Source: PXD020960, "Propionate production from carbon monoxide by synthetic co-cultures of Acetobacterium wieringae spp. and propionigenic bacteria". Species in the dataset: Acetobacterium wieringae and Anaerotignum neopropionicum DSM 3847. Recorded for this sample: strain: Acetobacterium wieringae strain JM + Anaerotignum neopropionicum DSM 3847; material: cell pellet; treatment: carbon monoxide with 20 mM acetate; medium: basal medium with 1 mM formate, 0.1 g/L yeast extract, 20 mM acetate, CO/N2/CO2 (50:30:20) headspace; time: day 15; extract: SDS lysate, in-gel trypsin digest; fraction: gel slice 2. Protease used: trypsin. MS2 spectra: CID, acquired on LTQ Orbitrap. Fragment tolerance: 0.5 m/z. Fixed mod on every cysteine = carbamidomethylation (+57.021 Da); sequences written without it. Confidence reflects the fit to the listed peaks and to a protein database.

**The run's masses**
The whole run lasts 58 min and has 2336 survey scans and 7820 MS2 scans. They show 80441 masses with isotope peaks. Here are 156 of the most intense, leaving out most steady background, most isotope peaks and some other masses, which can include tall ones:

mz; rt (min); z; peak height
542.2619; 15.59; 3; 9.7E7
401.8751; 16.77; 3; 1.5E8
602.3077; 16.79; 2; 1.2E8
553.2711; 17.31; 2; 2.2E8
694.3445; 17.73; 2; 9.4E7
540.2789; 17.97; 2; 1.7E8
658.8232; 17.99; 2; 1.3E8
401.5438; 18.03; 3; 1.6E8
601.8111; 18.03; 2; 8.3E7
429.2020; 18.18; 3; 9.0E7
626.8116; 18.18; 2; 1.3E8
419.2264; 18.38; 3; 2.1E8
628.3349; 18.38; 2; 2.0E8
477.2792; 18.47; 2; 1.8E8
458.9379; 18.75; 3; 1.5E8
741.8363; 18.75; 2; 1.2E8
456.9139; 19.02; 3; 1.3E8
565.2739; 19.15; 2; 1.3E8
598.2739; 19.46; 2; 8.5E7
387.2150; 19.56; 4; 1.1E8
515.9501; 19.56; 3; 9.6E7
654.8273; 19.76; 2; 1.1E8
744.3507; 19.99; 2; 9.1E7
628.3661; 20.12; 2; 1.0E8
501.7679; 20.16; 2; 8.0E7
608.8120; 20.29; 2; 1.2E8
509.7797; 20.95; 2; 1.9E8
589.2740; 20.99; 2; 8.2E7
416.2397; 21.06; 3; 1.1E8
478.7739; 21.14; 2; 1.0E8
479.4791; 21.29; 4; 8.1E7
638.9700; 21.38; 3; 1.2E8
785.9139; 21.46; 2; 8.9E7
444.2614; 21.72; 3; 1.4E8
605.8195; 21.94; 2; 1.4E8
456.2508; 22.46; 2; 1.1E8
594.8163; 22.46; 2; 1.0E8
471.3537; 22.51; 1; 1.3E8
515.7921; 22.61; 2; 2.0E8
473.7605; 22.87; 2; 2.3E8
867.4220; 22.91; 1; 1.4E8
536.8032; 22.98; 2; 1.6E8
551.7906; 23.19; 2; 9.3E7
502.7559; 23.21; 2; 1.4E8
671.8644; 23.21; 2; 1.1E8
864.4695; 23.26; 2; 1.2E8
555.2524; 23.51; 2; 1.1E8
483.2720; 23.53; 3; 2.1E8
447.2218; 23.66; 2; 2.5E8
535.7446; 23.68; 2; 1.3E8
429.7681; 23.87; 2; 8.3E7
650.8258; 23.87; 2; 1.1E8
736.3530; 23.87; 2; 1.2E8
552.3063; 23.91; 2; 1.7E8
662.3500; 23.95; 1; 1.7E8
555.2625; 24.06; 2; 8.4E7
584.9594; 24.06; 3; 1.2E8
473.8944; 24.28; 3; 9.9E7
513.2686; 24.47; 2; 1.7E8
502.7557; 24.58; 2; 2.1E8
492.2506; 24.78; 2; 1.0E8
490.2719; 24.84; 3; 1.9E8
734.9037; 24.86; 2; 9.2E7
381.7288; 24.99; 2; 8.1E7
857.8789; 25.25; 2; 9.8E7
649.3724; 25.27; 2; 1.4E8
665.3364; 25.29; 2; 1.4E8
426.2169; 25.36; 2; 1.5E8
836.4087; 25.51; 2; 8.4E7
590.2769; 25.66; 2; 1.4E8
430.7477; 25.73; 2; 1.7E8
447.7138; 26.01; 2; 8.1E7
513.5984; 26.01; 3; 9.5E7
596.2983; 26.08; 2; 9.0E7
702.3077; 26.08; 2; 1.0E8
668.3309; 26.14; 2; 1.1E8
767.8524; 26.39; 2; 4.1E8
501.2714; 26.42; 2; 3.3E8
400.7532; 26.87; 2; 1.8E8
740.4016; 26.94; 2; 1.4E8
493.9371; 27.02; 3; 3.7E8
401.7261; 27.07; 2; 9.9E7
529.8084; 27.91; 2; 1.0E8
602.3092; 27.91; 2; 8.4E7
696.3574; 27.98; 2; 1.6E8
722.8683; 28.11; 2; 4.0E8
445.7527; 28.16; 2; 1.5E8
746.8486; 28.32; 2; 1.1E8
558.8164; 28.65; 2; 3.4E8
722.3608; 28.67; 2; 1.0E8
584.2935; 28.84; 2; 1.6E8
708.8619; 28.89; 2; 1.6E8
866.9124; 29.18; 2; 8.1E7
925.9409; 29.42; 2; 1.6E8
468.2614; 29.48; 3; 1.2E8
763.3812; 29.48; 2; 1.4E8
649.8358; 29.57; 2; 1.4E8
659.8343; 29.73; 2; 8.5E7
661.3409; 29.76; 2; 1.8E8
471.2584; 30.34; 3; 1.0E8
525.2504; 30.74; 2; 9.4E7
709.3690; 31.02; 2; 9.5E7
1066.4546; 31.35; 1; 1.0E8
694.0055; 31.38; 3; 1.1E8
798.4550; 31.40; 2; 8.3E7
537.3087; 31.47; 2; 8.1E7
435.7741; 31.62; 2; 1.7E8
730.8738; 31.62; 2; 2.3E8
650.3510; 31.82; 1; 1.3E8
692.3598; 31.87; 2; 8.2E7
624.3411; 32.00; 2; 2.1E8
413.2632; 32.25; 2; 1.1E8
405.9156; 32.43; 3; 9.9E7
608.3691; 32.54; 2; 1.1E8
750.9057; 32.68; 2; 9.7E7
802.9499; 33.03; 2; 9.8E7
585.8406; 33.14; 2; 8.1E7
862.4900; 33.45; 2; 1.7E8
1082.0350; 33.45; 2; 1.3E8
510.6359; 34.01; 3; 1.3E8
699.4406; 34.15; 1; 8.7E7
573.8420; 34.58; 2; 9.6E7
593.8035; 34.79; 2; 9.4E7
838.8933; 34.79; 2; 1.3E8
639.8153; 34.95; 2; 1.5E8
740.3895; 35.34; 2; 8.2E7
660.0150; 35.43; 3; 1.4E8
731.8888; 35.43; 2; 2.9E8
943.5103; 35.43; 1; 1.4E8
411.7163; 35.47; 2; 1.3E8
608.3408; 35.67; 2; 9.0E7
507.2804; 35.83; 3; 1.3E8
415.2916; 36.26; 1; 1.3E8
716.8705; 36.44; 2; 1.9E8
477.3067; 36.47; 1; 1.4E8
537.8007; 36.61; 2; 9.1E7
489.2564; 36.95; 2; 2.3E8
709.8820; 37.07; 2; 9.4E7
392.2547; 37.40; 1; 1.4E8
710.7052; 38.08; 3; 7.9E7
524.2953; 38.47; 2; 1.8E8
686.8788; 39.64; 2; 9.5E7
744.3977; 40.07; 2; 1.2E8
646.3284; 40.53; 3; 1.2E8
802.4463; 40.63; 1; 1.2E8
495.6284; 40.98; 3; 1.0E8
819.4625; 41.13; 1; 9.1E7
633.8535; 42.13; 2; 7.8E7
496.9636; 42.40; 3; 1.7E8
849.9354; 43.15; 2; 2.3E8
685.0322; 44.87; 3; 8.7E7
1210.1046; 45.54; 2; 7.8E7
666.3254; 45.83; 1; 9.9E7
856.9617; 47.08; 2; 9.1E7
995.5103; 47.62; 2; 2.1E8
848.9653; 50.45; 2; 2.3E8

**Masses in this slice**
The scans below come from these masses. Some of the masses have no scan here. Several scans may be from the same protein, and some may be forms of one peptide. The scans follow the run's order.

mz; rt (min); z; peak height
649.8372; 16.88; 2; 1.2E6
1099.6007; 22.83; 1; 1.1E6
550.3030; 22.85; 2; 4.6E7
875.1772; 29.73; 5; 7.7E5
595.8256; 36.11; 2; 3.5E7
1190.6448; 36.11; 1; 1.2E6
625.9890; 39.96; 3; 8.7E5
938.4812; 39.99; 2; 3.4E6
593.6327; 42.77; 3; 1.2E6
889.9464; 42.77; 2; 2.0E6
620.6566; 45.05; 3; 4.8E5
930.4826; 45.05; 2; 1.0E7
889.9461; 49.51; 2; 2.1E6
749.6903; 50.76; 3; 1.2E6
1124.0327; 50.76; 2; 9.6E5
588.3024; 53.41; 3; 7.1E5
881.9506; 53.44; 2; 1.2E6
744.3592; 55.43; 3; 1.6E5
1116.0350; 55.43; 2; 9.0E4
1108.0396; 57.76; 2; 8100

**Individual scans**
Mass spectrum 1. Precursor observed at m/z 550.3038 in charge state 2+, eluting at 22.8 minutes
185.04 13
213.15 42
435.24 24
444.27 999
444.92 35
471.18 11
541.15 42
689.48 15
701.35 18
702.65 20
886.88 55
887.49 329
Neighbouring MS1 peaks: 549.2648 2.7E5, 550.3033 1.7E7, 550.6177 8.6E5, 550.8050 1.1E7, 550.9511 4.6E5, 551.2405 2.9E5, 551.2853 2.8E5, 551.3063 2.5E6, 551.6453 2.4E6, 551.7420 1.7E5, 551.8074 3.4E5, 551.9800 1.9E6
Peptide call: VLPTDELNAK
Estimated probability: 85%
From: Phosphoserine aminotransferase (serC, A0A136WHW9, Anaerotignum neopropionicum)
Peak identities:
213.15 b2
435.24 y8-H2O++
444.27 y8++
541.15 parent-H2O++
887.49 y8

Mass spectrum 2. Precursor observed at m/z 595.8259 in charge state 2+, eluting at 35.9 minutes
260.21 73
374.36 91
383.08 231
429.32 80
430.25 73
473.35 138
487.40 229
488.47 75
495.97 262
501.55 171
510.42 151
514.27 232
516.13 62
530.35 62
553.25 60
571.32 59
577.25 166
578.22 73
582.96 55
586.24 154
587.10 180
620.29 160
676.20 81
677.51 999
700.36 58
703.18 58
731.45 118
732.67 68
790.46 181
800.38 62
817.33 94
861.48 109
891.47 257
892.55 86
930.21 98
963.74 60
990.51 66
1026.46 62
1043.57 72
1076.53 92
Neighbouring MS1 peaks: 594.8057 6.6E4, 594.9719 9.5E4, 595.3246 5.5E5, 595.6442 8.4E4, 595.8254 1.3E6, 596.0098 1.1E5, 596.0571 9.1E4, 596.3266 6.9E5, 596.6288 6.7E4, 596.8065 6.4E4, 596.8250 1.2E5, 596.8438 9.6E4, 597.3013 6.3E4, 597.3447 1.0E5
Peptide call: EAEALGFVNLK
Estimated probability: 99%
From: Phosphoserine aminotransferase (serC, A0A136WHW9, Anaerotignum neopropionicum)
Peak identities:
260.21 y2
374.36 y3
383.08 b4-H2O
473.35 y4
495.97 y9++
514.27 b5
553.25 b6-H2O
571.32 b6
587.10 parent-H2O++
620.29 y5
677.51 y6
700.36 b7-H2O
790.46 y7
800.38 b8-NH3
817.33 b8
861.48 y8
990.51 y9
1026.46 b10-H2O
1043.57 y10-H2O

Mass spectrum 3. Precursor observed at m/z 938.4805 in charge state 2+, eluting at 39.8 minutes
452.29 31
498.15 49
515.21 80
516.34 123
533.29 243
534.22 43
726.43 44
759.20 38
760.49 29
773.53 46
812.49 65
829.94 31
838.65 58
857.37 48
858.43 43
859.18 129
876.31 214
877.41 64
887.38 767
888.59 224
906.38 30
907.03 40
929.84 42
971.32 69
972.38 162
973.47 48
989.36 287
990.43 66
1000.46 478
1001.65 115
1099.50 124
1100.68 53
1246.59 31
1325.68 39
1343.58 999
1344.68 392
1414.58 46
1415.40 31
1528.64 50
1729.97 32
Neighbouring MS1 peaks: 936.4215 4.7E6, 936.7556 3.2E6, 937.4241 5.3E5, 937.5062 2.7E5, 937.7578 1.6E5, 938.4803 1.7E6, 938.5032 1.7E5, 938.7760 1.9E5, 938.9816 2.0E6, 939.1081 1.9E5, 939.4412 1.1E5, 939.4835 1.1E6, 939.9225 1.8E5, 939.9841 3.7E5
Peptide call: SLM(ox)NAPFVLPTDELNAK
Estimated probability: 99%
From: Phosphoserine aminotransferase (serC, A0A136WHW9, Anaerotignum neopropionicum)
Peak identities:
515.21 b5-H2O
533.29 b5
534.22 b5 isotope
759.20 b7-H2O
859.18 b8-NH3
876.31 b8
877.41 b8 isotope
887.38 y8
971.32 b9-H2O
972.38 b9-NH3
973.47 b9-NH3 isotope
989.36 b9
990.43 b9 isotope
1000.46 y9
1001.65 y9 isotope
1099.50 y10
1100.68 y10 isotope
1246.59 y11
1325.68 y12-H2O
1343.58 y12
1344.68 y12 isotope
1528.64 y14

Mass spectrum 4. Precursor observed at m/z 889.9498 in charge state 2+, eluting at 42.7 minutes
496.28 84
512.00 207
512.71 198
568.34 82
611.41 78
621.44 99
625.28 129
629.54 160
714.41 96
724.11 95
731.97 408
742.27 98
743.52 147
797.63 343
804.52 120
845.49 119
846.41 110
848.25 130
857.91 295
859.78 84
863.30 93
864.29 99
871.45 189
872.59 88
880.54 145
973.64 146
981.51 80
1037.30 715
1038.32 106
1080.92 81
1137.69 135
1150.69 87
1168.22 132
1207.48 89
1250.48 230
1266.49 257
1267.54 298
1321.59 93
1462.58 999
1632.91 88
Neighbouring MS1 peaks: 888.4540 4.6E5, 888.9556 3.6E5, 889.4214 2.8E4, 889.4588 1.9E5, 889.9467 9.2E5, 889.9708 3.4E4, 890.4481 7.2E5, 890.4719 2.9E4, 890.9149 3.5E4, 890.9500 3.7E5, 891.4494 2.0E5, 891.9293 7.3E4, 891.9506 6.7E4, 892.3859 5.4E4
Peptide call: NAMPVEGVEQLVAFM(ox)K
Estimated probability: 99%
From: Phosphoserine aminotransferase (serC, A0A136WHW9, Anaerotignum neopropionicum)
Peak identities:
496.28 b5-NH3
512.00 y4
611.41 y5
625.28 b6-NH3
724.11 y6
731.97 y13++
797.63 y14++
981.51 y8
1037.30 b10-H2O
1137.69 y10
1168.22 b11
1250.48 b12-NH3
1266.49 y11
1267.54 b12
1321.59 b13-NH3
1462.58 y13

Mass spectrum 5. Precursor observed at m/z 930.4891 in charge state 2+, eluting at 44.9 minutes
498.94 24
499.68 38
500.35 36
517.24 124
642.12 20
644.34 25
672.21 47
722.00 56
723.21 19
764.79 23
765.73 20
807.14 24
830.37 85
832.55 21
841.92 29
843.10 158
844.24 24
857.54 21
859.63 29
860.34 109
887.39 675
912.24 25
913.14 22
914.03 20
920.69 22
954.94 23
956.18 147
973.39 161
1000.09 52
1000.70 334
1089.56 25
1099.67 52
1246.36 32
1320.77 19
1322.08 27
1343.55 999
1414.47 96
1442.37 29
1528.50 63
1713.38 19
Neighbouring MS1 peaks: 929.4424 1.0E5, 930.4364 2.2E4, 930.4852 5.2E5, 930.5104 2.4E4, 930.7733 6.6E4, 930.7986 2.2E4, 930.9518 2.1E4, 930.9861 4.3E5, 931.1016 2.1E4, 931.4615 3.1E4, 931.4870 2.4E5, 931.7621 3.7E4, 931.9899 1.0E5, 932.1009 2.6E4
Against scan 3, this peptide measures about 15.98 Da lighter. The peaks in common include that scan's y8, y9, y11 and y12. Shifted by that mass: scan 3's b5 to 517.24, b8 to 860.34, b9 to 973.39.
Peptide call: SLMNAPFVLPTDELNAK
Estimated probability: 99%
From: Phosphoserine aminotransferase (serC, A0A136WHW9, Anaerotignum neopropionicum)
Peak identities:
498.94 b5-H2O
517.24 b5
764.79 y14++
830.37 y15++
843.10 b8-NH3
844.24 b8-NH3 isotope
860.34 b8
887.39 y8
956.18 b9-NH3
973.39 b9
1000.70 y9
1246.36 y11
1343.55 y12
1414.47 y13

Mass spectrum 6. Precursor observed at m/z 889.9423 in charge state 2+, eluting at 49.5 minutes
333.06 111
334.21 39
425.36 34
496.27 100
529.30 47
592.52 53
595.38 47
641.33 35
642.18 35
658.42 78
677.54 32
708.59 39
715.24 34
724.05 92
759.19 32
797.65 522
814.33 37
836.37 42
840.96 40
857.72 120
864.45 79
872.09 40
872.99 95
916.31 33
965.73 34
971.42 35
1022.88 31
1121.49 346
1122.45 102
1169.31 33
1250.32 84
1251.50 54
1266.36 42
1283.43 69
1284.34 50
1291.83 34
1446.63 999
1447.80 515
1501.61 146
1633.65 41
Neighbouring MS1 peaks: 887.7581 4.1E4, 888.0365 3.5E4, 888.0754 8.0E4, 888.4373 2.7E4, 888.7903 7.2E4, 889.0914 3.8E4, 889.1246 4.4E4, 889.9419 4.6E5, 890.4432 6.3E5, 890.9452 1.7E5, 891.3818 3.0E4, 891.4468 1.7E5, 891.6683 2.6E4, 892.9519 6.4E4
Peptide call: NAM(ox)PVEGVEQLVAFMK
Estimated probability: 99%
From: Phosphoserine aminotransferase (serC, A0A136WHW9, Anaerotignum neopropionicum)
Peak identities:
333.06 b3
425.36 y3
496.27 y4
529.30 b5
595.38 y5
641.33 b6-NH3
658.42 b6
715.24 b7
724.05 y13++
797.65 y14++
814.33 b8
836.37 y7
1121.49 y10
1122.45 y10 isotope
1250.32 y11
1251.50 y11 isotope
1266.36 b12-NH3
1283.43 b12
1284.34 b12 isotope
1446.63 y13
1447.80 y13 isotope
1501.61 b14

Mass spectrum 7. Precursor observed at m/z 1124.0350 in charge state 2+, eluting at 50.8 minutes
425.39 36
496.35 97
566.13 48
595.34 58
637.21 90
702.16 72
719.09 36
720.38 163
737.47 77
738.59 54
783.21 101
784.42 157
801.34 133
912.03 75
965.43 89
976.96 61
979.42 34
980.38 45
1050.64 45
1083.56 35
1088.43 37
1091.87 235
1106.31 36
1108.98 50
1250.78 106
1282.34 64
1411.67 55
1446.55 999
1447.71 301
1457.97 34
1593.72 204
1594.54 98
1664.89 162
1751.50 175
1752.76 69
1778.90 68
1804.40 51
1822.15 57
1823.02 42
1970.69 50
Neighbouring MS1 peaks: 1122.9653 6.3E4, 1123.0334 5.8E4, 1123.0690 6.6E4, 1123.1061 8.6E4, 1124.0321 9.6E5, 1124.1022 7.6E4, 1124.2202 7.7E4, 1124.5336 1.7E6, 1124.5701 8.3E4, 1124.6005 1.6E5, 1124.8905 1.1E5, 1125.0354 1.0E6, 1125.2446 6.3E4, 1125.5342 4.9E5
Relative to scan 6, this peptide measures about 468.19 Da heavier. Recurring here: scan 6's y3, y4, y5, y11 and y13. Shifted by that mass: scan 6's b3 to 801.34 (b7 here), b8 to 1282.34 (b12 here).
Peptide call: ASM(ox)YNAM(ox)PVEGVEQLVAFMK
Estimated probability: 99%
From: Phosphoserine aminotransferase (serC, A0A136WHW9, Anaerotignum neopropionicum)
Peak identities:
425.39 y3
496.35 y4
566.13 b5-NH3
595.34 y5
637.21 b6-NH3
783.21 b7-H2O
784.42 b7-NH3
801.34 b7
965.43 y8
979.42 b9-H2O
980.38 b9-NH3
1088.43 y19++
1250.78 y11
1282.34 b12
1411.67 b13
1446.55 y13
1447.71 y13 isotope
1593.72 y14
1594.54 y14 isotope
1664.89 y15
1778.90 y16

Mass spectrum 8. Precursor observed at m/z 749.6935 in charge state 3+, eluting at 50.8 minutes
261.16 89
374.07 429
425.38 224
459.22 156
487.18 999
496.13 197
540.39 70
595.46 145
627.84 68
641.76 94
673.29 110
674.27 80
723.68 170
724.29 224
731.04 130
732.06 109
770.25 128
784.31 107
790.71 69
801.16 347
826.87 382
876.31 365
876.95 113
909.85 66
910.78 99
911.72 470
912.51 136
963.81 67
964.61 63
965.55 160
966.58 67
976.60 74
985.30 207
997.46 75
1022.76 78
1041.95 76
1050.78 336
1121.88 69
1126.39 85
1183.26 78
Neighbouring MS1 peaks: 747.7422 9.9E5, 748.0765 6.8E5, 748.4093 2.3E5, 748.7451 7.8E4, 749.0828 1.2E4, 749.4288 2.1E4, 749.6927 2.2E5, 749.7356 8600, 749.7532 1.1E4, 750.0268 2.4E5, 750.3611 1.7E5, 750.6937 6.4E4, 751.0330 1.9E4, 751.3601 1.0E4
The same neutral mass as scan 7, in a different charge state and at about the same time. The peaks in common include scan 7's b7, y3, y4, y5 and y8.
Peptide call: ASM(ox)YNAM(ox)PVEGVEQLVAFMK
Estimated probability: 90%
From: Phosphoserine aminotransferase (serC, A0A136WHW9, Anaerotignum neopropionicum)
Peak identities:
261.16 y2-NH3
425.38 y3
496.13 y4
595.46 y5
641.76 b12++
724.29 y13++
770.25 b14++
784.31 b7-NH3
801.16 b7
826.87 b15++
876.31 b16++
911.72 b17++
965.55 y8
966.58 y8 isotope
976.60 b18-H2O++
985.30 b18++
997.46 b9
1041.95 b19-H2O++
1050.78 b19++
1121.88 y10
1126.39 b10
1183.26 b11

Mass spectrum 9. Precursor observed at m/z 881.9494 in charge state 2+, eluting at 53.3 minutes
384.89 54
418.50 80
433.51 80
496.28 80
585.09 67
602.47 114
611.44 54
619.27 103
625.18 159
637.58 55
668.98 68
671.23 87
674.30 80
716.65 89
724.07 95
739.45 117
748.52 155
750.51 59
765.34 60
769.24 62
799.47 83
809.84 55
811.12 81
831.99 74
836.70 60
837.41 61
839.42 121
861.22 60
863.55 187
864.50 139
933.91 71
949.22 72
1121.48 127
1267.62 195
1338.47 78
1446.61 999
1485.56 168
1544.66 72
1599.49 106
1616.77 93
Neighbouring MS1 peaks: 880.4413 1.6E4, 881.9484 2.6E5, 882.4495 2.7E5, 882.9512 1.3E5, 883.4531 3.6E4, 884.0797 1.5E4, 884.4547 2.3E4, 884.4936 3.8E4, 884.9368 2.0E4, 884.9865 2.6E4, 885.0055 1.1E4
Relative to scan 6, this peptide measures about 15.99 Da lighter. Shared peaks include that scan's y10, y13 and y13++. Moved by the same mass: scan 6's b12 to 1267.62, b14 to 1485.56.
Peptide call: NAMPVEGVEQLVAFMK
Estimated probability: 85%
From: Phosphoserine aminotransferase (serC, A0A136WHW9, Anaerotignum neopropionicum)
Peak identities:
625.18 b6-NH3
671.23 a7
724.07 y13++
1121.48 y10
1267.62 b12
1338.47 b13
1446.61 y13
1485.56 b14
1599.49 b15-NH3
1616.77 b15

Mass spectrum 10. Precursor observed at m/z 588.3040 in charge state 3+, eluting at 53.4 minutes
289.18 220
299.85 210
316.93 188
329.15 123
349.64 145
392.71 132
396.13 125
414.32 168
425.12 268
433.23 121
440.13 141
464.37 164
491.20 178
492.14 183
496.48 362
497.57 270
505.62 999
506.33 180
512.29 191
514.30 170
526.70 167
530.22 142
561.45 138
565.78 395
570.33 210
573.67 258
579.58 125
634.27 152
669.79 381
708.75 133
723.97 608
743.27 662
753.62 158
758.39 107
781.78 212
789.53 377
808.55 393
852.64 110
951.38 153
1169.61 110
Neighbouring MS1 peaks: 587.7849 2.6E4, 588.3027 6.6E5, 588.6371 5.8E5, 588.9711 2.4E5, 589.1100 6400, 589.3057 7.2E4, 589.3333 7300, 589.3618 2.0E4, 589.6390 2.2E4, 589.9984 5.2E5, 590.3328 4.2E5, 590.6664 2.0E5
Relative to scan 6, this peptide measures about 15.98 Da lighter. The peaks in common include that scan's y3, y4 and y13++. Moved by the same mass, divided by the ion's charge: scan 6's y14++ to 789.53.
Peptide call: NAMPVEGVEQLVAFMK
Estimated probability: 90%
From: Phosphoserine aminotransferase (serC, A0A136WHW9, Anaerotignum neopropionicum)
Peak identities:
289.18 a3
396.13 b4-H2O
414.32 b4
425.12 y3
464.37 b9++
496.48 y4
561.45 y10++
634.27 b12++
669.79 b13++
723.97 y13++
743.27 b14++
789.53 y14++

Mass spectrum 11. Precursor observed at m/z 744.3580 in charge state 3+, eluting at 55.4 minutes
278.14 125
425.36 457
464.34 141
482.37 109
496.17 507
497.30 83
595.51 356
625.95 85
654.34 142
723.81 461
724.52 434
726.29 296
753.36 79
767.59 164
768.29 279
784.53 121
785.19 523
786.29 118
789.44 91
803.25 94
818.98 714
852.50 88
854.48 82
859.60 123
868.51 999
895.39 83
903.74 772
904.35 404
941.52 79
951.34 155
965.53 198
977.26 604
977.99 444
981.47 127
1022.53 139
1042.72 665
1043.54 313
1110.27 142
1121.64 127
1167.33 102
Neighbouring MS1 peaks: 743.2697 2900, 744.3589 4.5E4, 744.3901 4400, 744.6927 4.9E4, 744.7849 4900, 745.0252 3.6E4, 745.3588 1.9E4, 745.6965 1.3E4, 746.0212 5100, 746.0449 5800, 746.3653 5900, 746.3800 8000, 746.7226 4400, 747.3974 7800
Relative to scan 7, this peptide measures about 16.00 Da lighter. Shared peaks include that scan's y3, y4, y5 and y8. Moved by the same mass: scan 7's b7 to 785.19.
Peptide call: ASM(ox)YNAMPVEGVEQLVAFMK
Estimated probability: 95%
From: Phosphoserine aminotransferase (serC, A0A136WHW9, Anaerotignum neopropionicum)
Peak identities:
278.14 y2
425.36 y3
496.17 y4
497.30 y4 isotope
595.51 y5
625.95 y11++
654.34 b6
723.81 y13++
753.36 b14-H2O++
768.29 b7-NH3
785.19 b7
786.29 b7 isotope
789.44 y14++
818.98 b15++
854.48 a8
859.60 b16-H2O++
868.51 b16++
903.74 b17++
965.53 y8
977.26 b18++
981.47 b9
1042.72 b19++
1110.27 b10
1121.64 y10
1167.33 b11

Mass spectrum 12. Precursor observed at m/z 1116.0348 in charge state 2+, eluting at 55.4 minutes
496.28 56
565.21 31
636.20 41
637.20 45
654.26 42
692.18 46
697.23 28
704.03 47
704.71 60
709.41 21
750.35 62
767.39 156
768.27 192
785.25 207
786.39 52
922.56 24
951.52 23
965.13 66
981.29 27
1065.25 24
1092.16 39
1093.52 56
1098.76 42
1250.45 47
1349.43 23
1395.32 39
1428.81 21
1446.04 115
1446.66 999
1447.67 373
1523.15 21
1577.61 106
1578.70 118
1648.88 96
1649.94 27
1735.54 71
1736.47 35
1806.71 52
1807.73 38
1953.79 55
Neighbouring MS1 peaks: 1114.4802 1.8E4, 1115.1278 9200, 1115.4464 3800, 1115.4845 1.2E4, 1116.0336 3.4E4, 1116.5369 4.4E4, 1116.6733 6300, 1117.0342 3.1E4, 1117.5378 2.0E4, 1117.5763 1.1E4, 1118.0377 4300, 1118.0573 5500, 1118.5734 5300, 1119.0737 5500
The same neutral mass as scan 11, in a different charge state and at about the same time. Shared peaks include scan 11's b6, b7, b9 and y4.
Peptide call: ASM(ox)YNAMPVEGVEQLVAFMK
Estimated probability: 99%
From: Phosphoserine aminotransferase (serC, A0A136WHW9, Anaerotignum neopropionicum)
Peak identities:
496.28 y4
565.21 b5-H2O
636.20 b6-H2O
637.20 b6-NH3
654.26 b6
767.39 b7-H2O
768.27 b7-NH3
785.25 b7
786.39 b7 isotope
981.29 b9
1092.16 b10-H2O
1093.52 b10-NH3
1250.45 y11
1349.43 y12
1395.32 b13
1428.81 y13-H2O
1446.66 y13
1447.67 y13 isotope
1577.61 y14
1578.70 y14 isotope
1648.88 y15
1649.94 y15 isotope
1735.54 b16
1736.47 b16 isotope
1806.71 b17
1807.73 b17 isotope
1953.79 b18

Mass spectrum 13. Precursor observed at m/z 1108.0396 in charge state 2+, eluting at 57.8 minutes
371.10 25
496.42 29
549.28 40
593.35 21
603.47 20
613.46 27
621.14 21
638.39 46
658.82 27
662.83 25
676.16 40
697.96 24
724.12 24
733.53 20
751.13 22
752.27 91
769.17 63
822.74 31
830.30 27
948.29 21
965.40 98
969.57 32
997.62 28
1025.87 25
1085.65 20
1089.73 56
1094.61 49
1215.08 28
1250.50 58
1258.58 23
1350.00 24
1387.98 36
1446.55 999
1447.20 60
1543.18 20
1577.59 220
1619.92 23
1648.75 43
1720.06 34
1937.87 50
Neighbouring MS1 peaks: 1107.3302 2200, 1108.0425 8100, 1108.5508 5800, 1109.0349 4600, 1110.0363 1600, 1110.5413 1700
Against scan 11, the neutral mass is about 15.99 Da lighter. Shared peaks include scan 11's y4 and y13++. Moved by the same mass: scan 11's b6 to 638.39, b7 to 769.17, b10 to 1094.61.
Peptide call: ASMYNAMPVEGVEQLVAFMK
Estimated probability: 90%
From: Phosphoserine aminotransferase (serC, A0A136WHW9, Anaerotignum neopropionicum)
Peak identities:
496.42 y4
549.28 b5-H2O
621.14 b6-NH3
638.39 b6
724.12 y13++
751.13 b7-H2O
752.27 b7-NH3
769.17 b7
948.29 b9-NH3
965.40 b9 or y8
1094.61 b10
1446.55 y13
1577.59 y14
1648.75 y15
1937.87 b18

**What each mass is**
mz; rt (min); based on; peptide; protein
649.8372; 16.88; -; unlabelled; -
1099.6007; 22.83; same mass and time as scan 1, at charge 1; VLPTDELNAK; serC
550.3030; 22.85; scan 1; VLPTDELNAK; serC
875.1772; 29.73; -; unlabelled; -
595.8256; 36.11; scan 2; EAEALGFVNLK; serC
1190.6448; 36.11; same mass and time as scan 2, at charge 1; EAEALGFVNLK; serC
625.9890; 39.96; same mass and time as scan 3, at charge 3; SLM(ox)NAPFVLPTDELNAK; serC
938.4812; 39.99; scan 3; SLM(ox)NAPFVLPTDELNAK; serC
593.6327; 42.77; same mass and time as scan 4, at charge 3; NAMPVEGVEQLVAFM(ox)K; serC
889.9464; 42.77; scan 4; NAMPVEGVEQLVAFM(ox)K; serC
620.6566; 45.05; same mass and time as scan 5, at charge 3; SLMNAPFVLPTDELNAK; serC
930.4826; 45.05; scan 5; SLMNAPFVLPTDELNAK; serC
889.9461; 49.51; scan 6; NAM(ox)PVEGVEQLVAFMK; serC
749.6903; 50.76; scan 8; ASM(ox)YNAM(ox)PVEGVEQLVAFMK; serC
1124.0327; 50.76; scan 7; ASM(ox)YNAM(ox)PVEGVEQLVAFMK; serC
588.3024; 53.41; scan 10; NAMPVEGVEQLVAFMK; serC
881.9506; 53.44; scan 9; NAMPVEGVEQLVAFMK; serC
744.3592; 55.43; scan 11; ASM(ox)YNAMPVEGVEQLVAFMK; serC
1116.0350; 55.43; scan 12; ASM(ox)YNAMPVEGVEQLVAFMK; serC
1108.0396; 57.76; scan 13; ASMYNAMPVEGVEQLVAFMK; serC

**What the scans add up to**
- Scans 1, 2, 3, 4, 5, 6, 7, 8, 9, 10, 11, 12 and 13: 5 peptides of Phosphoserine aminotransferase (serC, A0A136WHW9, Anaerotignum neopropionicum). These scans cover residues 295-311, 315-325 and 335-354 of its 361 residues.